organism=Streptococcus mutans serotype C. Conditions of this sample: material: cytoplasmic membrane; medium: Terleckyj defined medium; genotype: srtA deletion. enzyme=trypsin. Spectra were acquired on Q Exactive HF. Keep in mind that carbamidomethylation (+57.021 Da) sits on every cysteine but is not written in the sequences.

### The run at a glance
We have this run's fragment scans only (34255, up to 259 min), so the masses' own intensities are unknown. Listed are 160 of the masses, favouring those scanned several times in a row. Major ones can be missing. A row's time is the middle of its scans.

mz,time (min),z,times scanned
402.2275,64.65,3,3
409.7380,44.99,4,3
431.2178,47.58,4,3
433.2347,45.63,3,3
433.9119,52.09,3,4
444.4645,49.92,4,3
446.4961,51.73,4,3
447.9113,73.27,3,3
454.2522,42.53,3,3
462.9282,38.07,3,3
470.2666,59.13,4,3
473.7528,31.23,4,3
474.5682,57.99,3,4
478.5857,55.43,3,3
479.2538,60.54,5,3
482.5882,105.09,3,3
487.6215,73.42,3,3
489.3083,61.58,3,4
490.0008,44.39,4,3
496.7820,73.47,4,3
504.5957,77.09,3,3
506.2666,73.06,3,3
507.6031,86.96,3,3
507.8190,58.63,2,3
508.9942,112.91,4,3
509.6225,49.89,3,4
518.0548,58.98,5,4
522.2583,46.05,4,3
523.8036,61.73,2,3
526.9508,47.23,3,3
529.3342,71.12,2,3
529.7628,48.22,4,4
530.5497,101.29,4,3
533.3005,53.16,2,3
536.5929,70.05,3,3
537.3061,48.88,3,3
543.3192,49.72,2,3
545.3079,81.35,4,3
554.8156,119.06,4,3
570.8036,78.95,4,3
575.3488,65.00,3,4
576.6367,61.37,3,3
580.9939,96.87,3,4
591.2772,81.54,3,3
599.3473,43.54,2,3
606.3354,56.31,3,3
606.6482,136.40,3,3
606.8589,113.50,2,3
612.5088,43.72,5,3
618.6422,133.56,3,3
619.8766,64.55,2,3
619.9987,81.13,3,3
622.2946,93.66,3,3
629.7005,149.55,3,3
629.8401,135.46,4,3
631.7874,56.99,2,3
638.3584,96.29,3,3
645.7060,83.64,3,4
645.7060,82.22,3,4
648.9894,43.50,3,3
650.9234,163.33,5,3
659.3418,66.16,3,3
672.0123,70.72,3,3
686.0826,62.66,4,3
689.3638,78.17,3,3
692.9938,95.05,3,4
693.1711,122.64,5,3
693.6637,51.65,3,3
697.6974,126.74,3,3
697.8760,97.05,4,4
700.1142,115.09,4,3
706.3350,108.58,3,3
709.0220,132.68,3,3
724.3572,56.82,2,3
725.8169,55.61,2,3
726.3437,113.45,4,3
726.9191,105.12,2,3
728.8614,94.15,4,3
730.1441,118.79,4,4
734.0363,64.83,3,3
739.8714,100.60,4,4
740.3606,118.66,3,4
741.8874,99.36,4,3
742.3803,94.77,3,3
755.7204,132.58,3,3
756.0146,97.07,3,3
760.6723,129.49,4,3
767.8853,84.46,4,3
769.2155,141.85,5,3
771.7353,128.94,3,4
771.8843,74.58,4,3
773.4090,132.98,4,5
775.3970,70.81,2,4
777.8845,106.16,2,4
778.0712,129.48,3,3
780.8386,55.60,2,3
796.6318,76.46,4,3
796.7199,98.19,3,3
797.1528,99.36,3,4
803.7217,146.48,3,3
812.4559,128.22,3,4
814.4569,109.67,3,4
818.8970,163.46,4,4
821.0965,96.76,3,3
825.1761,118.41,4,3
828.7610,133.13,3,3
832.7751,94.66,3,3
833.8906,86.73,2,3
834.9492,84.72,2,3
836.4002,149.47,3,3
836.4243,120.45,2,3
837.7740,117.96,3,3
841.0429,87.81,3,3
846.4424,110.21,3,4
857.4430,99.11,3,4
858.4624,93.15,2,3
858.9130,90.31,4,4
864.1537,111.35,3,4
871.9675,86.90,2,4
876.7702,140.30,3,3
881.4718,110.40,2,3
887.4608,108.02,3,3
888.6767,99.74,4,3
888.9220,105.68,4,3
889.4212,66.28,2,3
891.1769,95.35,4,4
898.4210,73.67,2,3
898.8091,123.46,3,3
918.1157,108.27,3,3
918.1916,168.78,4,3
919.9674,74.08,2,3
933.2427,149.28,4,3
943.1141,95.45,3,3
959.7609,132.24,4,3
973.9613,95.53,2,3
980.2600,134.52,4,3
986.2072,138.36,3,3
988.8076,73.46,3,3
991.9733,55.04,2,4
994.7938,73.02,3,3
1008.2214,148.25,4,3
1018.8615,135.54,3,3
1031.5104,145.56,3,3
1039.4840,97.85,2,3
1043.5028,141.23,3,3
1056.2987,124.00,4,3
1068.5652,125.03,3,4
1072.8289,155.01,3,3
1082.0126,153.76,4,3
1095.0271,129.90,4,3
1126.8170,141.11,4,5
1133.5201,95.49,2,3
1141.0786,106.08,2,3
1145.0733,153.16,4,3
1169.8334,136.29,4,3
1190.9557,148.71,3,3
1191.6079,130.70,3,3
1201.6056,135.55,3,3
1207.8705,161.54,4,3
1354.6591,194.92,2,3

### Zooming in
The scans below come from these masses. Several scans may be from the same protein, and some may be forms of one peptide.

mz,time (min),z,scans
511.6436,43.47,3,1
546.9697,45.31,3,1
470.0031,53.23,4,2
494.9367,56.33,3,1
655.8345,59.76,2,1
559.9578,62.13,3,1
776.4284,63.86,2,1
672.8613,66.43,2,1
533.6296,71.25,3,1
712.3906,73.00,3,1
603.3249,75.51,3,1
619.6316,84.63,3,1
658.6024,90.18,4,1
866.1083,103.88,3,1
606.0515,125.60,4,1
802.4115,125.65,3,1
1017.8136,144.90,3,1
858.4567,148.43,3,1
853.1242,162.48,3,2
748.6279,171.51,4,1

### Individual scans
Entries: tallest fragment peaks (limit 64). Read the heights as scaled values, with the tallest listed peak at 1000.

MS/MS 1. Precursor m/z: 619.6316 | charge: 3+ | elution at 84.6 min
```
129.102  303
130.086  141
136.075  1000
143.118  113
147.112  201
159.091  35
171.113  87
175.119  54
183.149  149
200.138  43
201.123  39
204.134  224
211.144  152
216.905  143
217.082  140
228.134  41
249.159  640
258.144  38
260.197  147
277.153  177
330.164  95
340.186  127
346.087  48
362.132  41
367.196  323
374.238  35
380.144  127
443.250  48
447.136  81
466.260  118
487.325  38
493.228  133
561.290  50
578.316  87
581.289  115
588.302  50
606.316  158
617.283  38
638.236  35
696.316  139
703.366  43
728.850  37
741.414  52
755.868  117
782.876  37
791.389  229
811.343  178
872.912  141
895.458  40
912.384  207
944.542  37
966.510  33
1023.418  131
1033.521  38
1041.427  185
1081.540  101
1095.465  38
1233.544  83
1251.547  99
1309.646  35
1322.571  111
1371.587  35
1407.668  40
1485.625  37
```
Matched peaks:
147.112: y1+ +K
204.134: y2+ +G
367.196: y3+ +Y
466.260: y4+ +V
581.289: y5+ +D
696.316: y6+ +D
811.343: y7+ +D
912.384: y8+ +T
1041.427: y9+ +E
277.153: b2+ +LY
493.228: b4+ +TD
606.316: b5+ +L
703.366: b6+ +P
129.102: y1-H2O+
130.086: y1-NH3+
1023.418: y9-H2O+
1233.544: y11-H2O+
617.283: y11-H2O++
588.302: b5-H2O+
249.159: a2+
578.316: a5+
183.149: LP-CO internal
211.144: LP internal
217.082: TD internal
330.164: TDL internal
340.186: PLE internal
346.087: DDD internal
362.132: YTD-H2O internal
380.144: YTD internal
447.136: TDDD internal
136.075: immonium Y
Putative IDs:
#1 LYTDLPLETDDDVYGK (99%)

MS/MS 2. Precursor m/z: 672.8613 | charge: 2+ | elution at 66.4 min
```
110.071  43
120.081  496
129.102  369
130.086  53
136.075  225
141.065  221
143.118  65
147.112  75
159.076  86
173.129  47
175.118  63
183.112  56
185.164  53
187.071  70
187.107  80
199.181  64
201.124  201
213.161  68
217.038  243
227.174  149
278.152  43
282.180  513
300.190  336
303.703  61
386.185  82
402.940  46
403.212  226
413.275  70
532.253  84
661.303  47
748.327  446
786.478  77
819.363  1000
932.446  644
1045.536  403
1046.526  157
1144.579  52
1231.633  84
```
Matched peaks:
175.118: y1+ +R
403.212: y3+ +PM
532.253: y4+ +E
748.327: y6+ +SE
819.363: y7+ +A
932.446: y8+ +L
1045.536: y9+ +L
1231.633: y11+ +SV
201.124: b2+ +IS
300.190: b3+ +V
413.275: b4+ +L
386.185: y3-NH3+
183.112: b2-H2O+
282.180: b3-H2O+
173.129: a2+
141.065: AS-H2O internal
159.076: AS internal
185.164: VL-CO internal
187.107: SV internal
199.181: LL-CO internal
213.161: VL internal
227.174: LL internal
Putative IDs:
#1 ISVLLASEEPMR (99%)

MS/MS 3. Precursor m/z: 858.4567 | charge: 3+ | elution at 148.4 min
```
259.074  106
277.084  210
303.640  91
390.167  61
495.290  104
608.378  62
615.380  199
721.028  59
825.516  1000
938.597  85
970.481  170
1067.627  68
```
Matched peaks:
615.380: y6+
825.516: y8+ +PL
938.597: y9+ +L
970.481: b9+
259.074: EM[Oxidation]-H2O internal
277.084: EM[Oxidation] internal
390.167: M[Oxidation]EL internal
495.290: PLANV internal
608.378: PLANVL internal
Putative IDs:
#1 LSANDQLDLLFEM[Oxidation]ELPLANVLAK (60%)

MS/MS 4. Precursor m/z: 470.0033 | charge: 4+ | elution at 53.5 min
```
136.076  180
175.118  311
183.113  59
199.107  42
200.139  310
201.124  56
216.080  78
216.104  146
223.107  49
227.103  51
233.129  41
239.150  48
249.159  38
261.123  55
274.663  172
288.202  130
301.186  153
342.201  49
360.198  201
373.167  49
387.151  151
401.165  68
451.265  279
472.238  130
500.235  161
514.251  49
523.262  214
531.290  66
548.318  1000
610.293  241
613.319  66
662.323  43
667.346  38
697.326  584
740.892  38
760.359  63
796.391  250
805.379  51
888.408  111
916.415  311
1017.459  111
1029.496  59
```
Matched peaks:
175.118: y1+ +R
288.202: y2+ +I
451.265: y3+ +Y
548.318: y4+ +P
274.663: y4++
200.139: b2+ +AK
301.186: b3+ +T
531.290: y4-NH3+
667.346: y10-NH3++
183.113: b2-NH3+
199.107: TP internal
227.103: PE internal
233.129: PY-CO internal
261.123: PY internal
136.076: immonium Y
Putative IDs:
#1 AKTPEEFREQLPYIR (90%)

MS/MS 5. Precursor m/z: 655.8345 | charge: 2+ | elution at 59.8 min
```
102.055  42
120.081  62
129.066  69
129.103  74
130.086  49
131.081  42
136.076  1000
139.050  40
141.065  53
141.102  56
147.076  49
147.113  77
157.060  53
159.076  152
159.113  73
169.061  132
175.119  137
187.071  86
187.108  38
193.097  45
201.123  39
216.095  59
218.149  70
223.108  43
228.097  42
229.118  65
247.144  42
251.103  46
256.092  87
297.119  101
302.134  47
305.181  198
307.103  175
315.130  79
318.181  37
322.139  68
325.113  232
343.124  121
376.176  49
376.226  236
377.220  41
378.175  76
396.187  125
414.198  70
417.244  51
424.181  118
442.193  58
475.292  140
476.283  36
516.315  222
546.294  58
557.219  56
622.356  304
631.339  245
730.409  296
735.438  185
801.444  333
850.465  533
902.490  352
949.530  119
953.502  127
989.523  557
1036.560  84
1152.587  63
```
Matched peaks:
175.119: y1+ +R
417.244: y3+ +LE
516.315: y4+ +V
631.339: y5+ +D
730.409: y6+ +V
801.444: y7+ +A
902.490: y8+ +T
989.523: y9+ +S
1152.587: y10+ +Y
159.076: b2+ +TG
322.139: b3+ +Y
141.065: b2-H2O+
131.081: a2+
223.108: YS-CO internal
251.103: YS internal
102.055: immonium E
136.076: immonium Y
Putative IDs:
#1 TGYSTAVDVLER (99%)
Apparently also in the isolation window: EGSSVDIFVASAK [z=2] - y1+ 147.113, b2+ 187.071, y2+ 218.149, y3+ 305.181, y6+ 622.356, y7+ 735.438, y8+ 850.465, y9+ 949.530, y10+ 1036.560

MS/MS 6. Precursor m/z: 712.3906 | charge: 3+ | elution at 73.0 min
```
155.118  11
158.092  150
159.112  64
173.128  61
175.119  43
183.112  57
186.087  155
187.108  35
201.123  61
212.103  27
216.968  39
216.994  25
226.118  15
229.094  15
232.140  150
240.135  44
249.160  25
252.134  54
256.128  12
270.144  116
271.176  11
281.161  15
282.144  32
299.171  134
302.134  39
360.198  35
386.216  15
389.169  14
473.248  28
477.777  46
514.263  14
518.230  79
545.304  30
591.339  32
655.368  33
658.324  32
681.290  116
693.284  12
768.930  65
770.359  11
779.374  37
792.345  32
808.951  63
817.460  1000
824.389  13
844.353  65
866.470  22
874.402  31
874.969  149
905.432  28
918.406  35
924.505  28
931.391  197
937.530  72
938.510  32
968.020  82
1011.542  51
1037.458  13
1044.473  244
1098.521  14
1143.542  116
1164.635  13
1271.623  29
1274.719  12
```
Matched peaks:
175.119: y1+ +R
232.140: y2+ +G
360.198: y3+ +Q
477.777: y8++
591.339: y10++ +NI
655.368: y11++ +Q
768.930: y13++ +NL
817.460: y14++ +P
874.969: y15++ +D
924.505: y16++ +V
968.020: y17++ +S
1011.542: y18++ +S
201.123: b2+ +LS
158.092: y1-NH3+
1164.635: y10-NH3+
808.951: y14-NH3++
183.112: b2-H2O+
270.144: b3-H2O+
173.128: a2+
159.112: SV-CO internal
186.087: QG internal
187.108: SV internal
212.103: PN internal
302.134: SVD internal
389.169: SSVD internal
Putative IDs:
#1 LSSVDPNLQNIPVRLEQGR (99%)

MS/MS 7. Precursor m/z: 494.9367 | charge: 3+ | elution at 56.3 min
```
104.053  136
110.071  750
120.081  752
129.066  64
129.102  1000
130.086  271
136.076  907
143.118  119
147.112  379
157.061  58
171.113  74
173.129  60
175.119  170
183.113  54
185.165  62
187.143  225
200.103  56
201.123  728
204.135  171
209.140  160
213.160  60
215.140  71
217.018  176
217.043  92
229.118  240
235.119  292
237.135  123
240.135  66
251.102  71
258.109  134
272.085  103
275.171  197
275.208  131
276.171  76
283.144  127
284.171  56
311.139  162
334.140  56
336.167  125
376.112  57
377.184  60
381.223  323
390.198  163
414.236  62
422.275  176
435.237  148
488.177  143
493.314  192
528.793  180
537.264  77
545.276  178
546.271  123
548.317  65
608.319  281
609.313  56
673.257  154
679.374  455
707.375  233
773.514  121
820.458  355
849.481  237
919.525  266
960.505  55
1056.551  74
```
Matched peaks:
147.112: y1+ +K
204.135: y2+ +G
275.171: y3+ +A
390.198: y4+ +D
537.264: y5+ +F
707.375: y7+ +VA
820.458: y8+ +L
919.525: y9+ +V
528.793: y10++ +H
229.118: b2+ +VE
129.102: y1-H2O+
130.086: y1-NH3+
546.271: b5-H2O+
201.123: a2+
334.140: AFD internal
336.167: PTH internal
435.237: PTHV internal
548.317: PTHVL internal
110.071: immonium H
120.081: immonium F
Putative IDs:
#1 VEPTHVLVAFDAGK (99%)

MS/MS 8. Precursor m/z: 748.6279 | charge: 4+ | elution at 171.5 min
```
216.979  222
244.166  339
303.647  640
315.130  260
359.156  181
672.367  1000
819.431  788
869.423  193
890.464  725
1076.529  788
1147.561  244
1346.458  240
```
Matched peaks:
244.166: y2+ +PK
672.367: y6+
819.431: y7+ +F
890.464: y8+ +A
1076.529: y10+ +GE
1147.561: y11+ +A
315.130: b3+ +ANE
869.423: b8+
359.156: TQE internal
Putative IDs:
#1 ANEIELQALTQEIYDLAGEAFNINSPK (90%)

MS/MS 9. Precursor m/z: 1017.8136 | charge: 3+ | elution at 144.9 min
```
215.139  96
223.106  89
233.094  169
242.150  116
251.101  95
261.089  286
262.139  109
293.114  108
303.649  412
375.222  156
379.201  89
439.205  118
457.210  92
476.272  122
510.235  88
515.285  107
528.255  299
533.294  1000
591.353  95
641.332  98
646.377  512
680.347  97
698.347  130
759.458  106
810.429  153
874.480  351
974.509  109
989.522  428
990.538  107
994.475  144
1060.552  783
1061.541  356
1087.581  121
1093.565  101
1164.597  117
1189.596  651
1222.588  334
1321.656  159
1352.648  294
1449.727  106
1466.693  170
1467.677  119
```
Matched peaks:
262.139: y2+ +DK
375.222: y3+ +L
476.272: y4+ +T
533.294: y5+ +G
646.377: y6+ +I
759.458: y7+ +I
874.480: y8+ +D
989.522: y9+ +D
1060.552: y10+ +A
1189.596: y11+ +E
1352.648: y12+ +Y
1466.693: y13+ +N
261.089: b2+ +EM
515.285: y5-H2O+
457.210: b4-H2O+
528.255: b5-H2O+
641.332: b6-H2O+
698.347: b7-H2O+
233.094: a2+
215.139: LT internal
223.106: SY-CO internal
242.150: ALG internal
251.101: SY internal
293.114: YE internal
Putative IDs:
#1 EMLTALGVSYYDLENYEADDIIGTLDK (99%)

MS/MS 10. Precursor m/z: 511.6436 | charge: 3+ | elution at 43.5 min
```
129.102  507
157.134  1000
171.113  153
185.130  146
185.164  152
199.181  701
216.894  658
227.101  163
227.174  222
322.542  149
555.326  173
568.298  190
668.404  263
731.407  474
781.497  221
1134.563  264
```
Matched peaks:
555.326: y5+
668.404: y6+ +L
781.497: y7+ +L
185.130: b2+ +AI
129.102: y1-H2O+
157.134: a2+
Putative IDs:
#1 AIPEKNVLLSHLAK (90%)

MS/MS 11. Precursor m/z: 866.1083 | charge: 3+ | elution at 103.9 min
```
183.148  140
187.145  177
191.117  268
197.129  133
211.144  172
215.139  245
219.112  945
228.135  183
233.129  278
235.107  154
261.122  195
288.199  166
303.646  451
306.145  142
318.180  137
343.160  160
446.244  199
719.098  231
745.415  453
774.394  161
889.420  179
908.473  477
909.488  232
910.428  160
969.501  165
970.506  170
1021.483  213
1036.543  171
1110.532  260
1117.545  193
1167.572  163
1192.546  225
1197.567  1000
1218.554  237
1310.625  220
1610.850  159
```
Matched peaks:
288.199: y2+ +LR
745.415: y6+
908.473: y7+ +Y
1110.532: y9+ +SD
1197.567: y10+ +S
219.112: b2+ +AF
318.180: b3+ +V
191.117: a2+
197.129: VP internal
Putative IDs:
#1 AFVPEWKESVLLSSDYSQIELR (90%)

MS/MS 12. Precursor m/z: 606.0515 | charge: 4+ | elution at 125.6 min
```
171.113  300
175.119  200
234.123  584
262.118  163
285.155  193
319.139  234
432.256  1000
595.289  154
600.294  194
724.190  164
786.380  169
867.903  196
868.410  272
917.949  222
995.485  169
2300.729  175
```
Matched peaks:
175.119: y1+ +R
432.256: y4+ +GIS
786.380: y15++
867.903: y16++ +Y
995.485: y19++ +GVV
171.113: b2+ +AV
285.155: b3+ +N
234.123: NF-CO internal
262.118: NF internal
319.139: NFG internal
868.410: y16++ isotope
Putative IDs:
#1 AVNFGVVYGISDFGLANNLGISR and a calcium ion in place of two protons (+37.947 Da), position not fixed by the fragments (40%)

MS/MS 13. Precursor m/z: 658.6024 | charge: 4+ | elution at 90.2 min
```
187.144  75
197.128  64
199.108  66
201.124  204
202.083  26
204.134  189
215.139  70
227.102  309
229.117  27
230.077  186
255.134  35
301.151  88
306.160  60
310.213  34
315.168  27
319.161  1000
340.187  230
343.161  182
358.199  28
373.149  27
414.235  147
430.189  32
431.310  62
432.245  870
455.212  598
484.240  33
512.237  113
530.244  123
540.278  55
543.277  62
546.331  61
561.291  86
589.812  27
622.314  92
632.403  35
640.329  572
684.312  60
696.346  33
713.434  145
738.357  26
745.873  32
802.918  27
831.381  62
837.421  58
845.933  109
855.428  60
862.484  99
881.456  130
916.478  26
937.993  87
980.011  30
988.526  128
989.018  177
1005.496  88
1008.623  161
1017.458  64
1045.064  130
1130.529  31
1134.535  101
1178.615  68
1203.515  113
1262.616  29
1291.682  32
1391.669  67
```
Matched peaks:
837.421: b7+
540.278: b9++ +EI
1178.615: b10+ +V
589.812: b10++
Putative IDs:
#1 MLLQVHDEIVLEVPNAELEAIQK (60%)

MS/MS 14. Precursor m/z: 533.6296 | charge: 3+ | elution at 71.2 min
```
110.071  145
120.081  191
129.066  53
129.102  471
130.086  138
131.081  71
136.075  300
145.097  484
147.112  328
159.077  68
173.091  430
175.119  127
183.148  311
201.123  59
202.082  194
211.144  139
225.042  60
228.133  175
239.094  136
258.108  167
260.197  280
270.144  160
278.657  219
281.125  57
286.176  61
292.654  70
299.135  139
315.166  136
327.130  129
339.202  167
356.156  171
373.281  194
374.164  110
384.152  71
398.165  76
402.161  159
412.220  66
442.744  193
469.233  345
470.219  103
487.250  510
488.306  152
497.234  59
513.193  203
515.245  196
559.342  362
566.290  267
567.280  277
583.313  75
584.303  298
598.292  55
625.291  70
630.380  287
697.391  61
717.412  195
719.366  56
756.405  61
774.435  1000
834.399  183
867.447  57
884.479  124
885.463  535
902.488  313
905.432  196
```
Matched peaks:
147.112: y1+ +K
260.197: y2+ +L
373.281: y3+ +I
488.306: y4+ +D
559.342: y5+ +A
630.380: y6+ +A
717.412: y7+ +S
774.435: y8+ +G
902.488: y9+ +Q
173.091: b2+ +TA
286.176: b3+ +I
487.250: b5+ +NS
584.303: b6+ +P
697.391: b7+ +I
129.102: y1-H2O+
130.086: y1-NH3+
884.479: y9-H2O+
885.463: y9-NH3+
442.744: y9-H2O++
470.219: b5-NH3+
566.290: b6-H2O+
567.280: b6-NH3+
145.097: a2+
131.081: SA-CO internal
159.077: SA internal
183.148: PI-CO internal
202.082: NS internal
211.144: PI internal
228.133: IN internal
258.108: AAD internal
281.125: NSP-H2O internal
299.135: NSP internal
315.166: INS internal
339.202: PIQ internal
412.220: INSP internal
Putative IDs:
#1 TAINSPIQGSAADILK (99%)

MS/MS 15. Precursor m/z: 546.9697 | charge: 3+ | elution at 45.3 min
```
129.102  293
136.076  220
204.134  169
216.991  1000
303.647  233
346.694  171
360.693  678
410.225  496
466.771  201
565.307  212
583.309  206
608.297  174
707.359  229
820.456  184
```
Compared with scan 7, the neutral mass is about 156.10 Da heavier. Shared peaks include scan 7's y2+, y7+ and y8+.
Matched peaks:
204.134: y2+ +GK
608.297: y6+
707.359: y7+ +V
820.456: y8+ +L
583.309: b5+
360.693: b6++ +H
410.225: b7++ +V
466.771: b8++ +L
129.102: y1-H2O+
565.307: b5-H2O+
Putative IDs:
#1 RVEPTHVLVAFDAGK (90%)

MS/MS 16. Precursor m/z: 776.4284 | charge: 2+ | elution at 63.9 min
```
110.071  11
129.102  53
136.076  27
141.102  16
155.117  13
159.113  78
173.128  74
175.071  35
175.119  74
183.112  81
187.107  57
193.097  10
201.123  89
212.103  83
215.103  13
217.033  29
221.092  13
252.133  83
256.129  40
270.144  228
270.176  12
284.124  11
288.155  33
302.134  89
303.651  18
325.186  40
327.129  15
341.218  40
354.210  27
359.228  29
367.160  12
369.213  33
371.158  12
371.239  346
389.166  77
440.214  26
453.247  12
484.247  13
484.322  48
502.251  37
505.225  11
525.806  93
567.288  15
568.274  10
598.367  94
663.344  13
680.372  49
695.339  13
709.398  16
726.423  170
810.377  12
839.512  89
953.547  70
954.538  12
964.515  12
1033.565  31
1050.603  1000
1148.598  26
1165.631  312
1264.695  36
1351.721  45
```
Compared with scan 6, the neutral mass is about 583.31 Da lighter. The peaks in common include that scan's b2+ and y1+. Moved by the same mass, divided by the ion's charge: that scan's y14++ to 525.806 (y9++ here).
Matched peaks:
175.119: y1+ +R
371.239: y3+ +PV
484.322: y4+ +I
598.367: y5+ +N
726.423: y6+ +Q
839.512: y7+ +L
953.547: y8+ +N
1050.603: y9+ +P
525.806: y9++
1165.631: y10+ +D
1264.695: y11+ +V
1351.721: y12+ +S
201.123: b2+ +LS
288.155: b3+ +S
502.251: b5+ +VD
354.210: y3-NH3+
709.398: y6-NH3+
1148.598: y10-NH3+
183.112: b2-H2O+
270.144: b3-H2O+
369.213: b4-H2O+
695.339: b7-H2O+
173.128: a2+
159.113: SV-CO internal
175.071: SS internal
187.107: SV internal
212.103: PN internal
215.103: VD internal
284.124: SVD-H2O internal
302.134: SVD internal
325.186: PNL internal
327.129: DPN internal
389.166: SSVD internal
440.214: DPNL internal
453.247: PNLQ internal
567.288: PNLQN internal
680.372: PNLQNI internal
Putative IDs:
#1 LSSVDPNLQNIPVR (99%)

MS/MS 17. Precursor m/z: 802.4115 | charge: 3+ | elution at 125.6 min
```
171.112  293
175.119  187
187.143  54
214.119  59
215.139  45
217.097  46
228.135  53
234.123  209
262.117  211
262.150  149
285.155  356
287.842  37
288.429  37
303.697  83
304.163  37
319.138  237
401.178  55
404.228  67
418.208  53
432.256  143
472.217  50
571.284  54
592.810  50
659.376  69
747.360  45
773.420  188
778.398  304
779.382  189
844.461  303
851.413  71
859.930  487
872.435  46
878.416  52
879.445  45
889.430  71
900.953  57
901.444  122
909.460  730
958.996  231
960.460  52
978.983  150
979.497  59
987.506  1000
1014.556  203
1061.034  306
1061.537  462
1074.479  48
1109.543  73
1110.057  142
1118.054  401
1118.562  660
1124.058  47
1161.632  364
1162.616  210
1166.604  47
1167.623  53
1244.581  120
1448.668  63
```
Matched peaks:
175.119: y1+ +R
262.150: y2+ +S
432.256: y4+ +GI
659.376: y6+ +NL
773.420: y7+ +N
844.461: y8+ +A
1014.556: y10+ +GL
1161.632: y11+ +F
778.398: y15++
859.930: y16++ +Y
909.460: y17++ +V
958.996: y18++ +V
987.506: y19++ +G
1061.034: y20++ +F
1118.054: y21++ +N
171.112: b2+ +AV
285.155: b3+ +N
1244.581: b12+
1448.668: b14+ +FG
851.413: y16-NH3++
900.953: y17-NH3++
978.983: y19-NH3++
1109.543: y21-NH3++
472.217: b5-NH3+
571.284: b6-NH3+
214.119: VN internal
228.135: NL internal
234.123: NF-CO internal
262.117: NF internal
304.163: FGV internal
319.138: NFG internal
418.208: VNFG internal
1061.537: y20++ isotope
1118.562: y21++ isotope
Putative IDs:
#1 AVNFGVVYGISDFGLANNLGISR plus a sodium ion in place of a proton (+21.982 Da), site not determined (90%)

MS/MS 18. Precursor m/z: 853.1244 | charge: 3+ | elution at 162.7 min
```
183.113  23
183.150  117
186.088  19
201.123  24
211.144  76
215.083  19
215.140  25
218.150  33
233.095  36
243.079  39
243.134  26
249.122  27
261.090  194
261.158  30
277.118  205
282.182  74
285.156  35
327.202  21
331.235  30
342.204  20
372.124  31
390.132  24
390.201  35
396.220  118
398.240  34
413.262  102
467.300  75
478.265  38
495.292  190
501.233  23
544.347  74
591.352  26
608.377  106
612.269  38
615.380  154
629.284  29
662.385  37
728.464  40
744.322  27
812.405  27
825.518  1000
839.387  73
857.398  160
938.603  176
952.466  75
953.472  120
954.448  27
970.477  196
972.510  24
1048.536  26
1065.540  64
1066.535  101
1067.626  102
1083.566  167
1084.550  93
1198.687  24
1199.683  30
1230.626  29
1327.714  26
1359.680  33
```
Matched peaks:
218.150: y2+ +AK
331.235: y3+ +L
544.347: y5+ +NV
615.380: y6+ +A
728.464: y7+ +L
825.518: y8+ +P
413.262: y8++
938.603: y9+ +L
1067.626: y10+ +E
1198.687: y11+ +M
1327.714: y12+ +E
201.123: b2+ +LS
501.233: b5+ +AND
629.284: b6+ +Q
857.398: b8+ +LD
970.477: b9+ +L
1083.566: b10+ +L
1230.626: b11+ +F
1359.680: b12+ +E
183.113: b2-H2O+
612.269: b6-NH3+
839.387: b8-H2O+
952.466: b9-H2O+
953.472: b9-NH3+
1065.540: b10-H2O+
1066.535: b10-NH3+
183.150: LP-CO internal
186.088: AN internal
211.144: LP internal
215.140: EL-CO internal
233.095: EM-CO internal
243.079: EM-H2O internal
243.134: EL internal
249.122: FE-CO internal
261.090: EM internal
261.158: LF internal
277.118: FE internal
282.182: PLA internal
285.156: ANV internal
327.202: NVL internal
342.204: LDL internal
372.124: EME-H2O internal
390.132: EME internal
390.201: LFE internal
396.220: PLAN internal
398.240: LANV internal
495.292: PLANV internal
608.377: PLANVL internal
1199.683: y11+ isotope
Putative IDs:
#1 LSANDQLDLLFEMELPLANVLAK (99%)

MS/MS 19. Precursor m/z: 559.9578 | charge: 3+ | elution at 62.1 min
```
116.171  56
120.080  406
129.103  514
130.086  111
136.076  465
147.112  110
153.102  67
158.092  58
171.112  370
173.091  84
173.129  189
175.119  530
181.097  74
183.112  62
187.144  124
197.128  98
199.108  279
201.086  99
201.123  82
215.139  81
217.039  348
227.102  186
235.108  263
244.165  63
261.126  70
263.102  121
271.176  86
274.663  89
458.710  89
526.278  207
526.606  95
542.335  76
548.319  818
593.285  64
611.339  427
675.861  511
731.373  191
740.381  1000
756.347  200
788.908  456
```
Compared with scan 4, this peptide measures about 199.13 Da lighter. Shared peaks include that scan's y1+, y4+ and y4++.
Matched peaks:
175.119: y1+ +R
548.319: y4+ +PYI
274.663: y4++
611.339: y9++
675.861: y10++ +E
740.381: y11++ +E
788.908: y12++ +P
526.278: y12+++
199.108: b2+ +TP
158.092: y1-NH3+
271.176: y2-NH3+
731.373: y11-H2O++
181.097: b2-H2O+
171.112: a2+
227.102: PE internal
120.080: immonium F
136.076: immonium Y
Putative IDs:
#1 TPEEFREQLPYIR (99%)

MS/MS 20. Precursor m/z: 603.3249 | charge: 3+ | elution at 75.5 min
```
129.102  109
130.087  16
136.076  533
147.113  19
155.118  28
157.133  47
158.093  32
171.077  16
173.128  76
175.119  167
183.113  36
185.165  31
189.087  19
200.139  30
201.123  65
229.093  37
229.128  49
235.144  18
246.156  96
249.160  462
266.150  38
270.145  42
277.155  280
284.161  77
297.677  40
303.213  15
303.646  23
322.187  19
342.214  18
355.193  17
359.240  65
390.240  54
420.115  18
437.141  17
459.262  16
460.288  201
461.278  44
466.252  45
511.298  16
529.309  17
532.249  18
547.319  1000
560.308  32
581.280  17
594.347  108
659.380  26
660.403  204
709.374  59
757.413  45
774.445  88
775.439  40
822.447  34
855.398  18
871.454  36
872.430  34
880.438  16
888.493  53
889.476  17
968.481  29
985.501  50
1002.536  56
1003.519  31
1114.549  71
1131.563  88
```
Matched peaks:
175.119: y1+ +R
246.156: y2+ +A
359.240: y3+ +I
460.288: y4+ +T
547.319: y5+ +S
660.403: y6+ +I
774.445: y7+ +N
888.493: y8+ +N
1002.536: y9+ +N
277.155: b2+ +YL
390.240: b3+ +L
158.093: y1-NH3+
229.128: y2-NH3+
342.214: y3-NH3+
529.309: y5-H2O+
757.413: y7-NH3+
871.454: y8-NH3+
985.501: y9-NH3+
1114.549: y10-NH3+
459.262: b4-H2O+
560.308: b5-H2O+
659.380: b6-H2O+
249.160: a2+
171.077: ST-H2O internal
173.128: LS-CO internal
183.113: LS-H2O internal
189.087: ST internal
201.123: LS internal
229.093: NN internal
136.076: immonium Y
Putative IDs:
#1 YLLSTVENNNISTIAR (99%)

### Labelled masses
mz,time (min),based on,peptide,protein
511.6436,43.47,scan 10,AIPEKNVLLSHLAK,polI
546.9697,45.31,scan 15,RVEPTHVLVAFDAGK,polI
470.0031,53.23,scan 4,AKTPEEFREQLPYIR,polI
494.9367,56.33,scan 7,VEPTHVLVAFDAGK,polI
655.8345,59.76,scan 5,TGYSTAVDVLER,polI
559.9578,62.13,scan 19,TPEEFREQLPYIR,polI
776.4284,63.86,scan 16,LSSVDPNLQNIPVR,polI
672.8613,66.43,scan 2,ISVLLASEEPMR,polI
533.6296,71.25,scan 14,TAINSPIQGSAADILK,polI
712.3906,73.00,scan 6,LSSVDPNLQNIPVRLEQGR,polI
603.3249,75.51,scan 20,YLLSTVENNNISTIAR,polI
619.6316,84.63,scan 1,LYTDLPLETDDDVYGK,polI
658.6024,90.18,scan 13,MLLQVHDEIVLEVPNAELEAIQK (uncertain),"polI, if the peptide is right"
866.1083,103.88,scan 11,AFVPEWKESVLLSSDYSQIELR,polI
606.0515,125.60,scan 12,"AVNFGVVYGISDFGLANNLGISR plus a calcium ion in place of two protons (+37.947 Da), site not determined (only a guess)","polI, if the peptide is right"
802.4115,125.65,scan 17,"AVNFGVVYGISDFGLANNLGISR, carrying a sodium ion in place of a proton (+21.982 Da) at an undetermined site",polI
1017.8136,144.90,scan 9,EMLTALGVSYYDLENYEADDIIGTLDK,polI
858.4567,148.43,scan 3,LSANDQLDLLFEM[Oxidation]ELPLANVLAK (uncertain),"polI, if the peptide is right"
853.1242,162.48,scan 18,LSANDQLDLLFEMELPLANVLAK,polI
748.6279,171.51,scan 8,ANEIELQALTQEIYDLAGEAFNINSPK,polI

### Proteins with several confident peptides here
- Scans 1, 2, 4, 5, 6, 7, 8, 9, 10, 11, 14, 15, 16, 17, 18, 19 and 20: 17 peptides of DNA polymerase I (polI, Q8DVZ5). These scans cover residues 54-68, 84-125, 400-431, 436-449, 451-462, 465-487, 506-532, 554-565, 617-635, 640-661, 709-731 and 792-807 of its 878 residues. Scans 3, 12 and 13 may belong here too.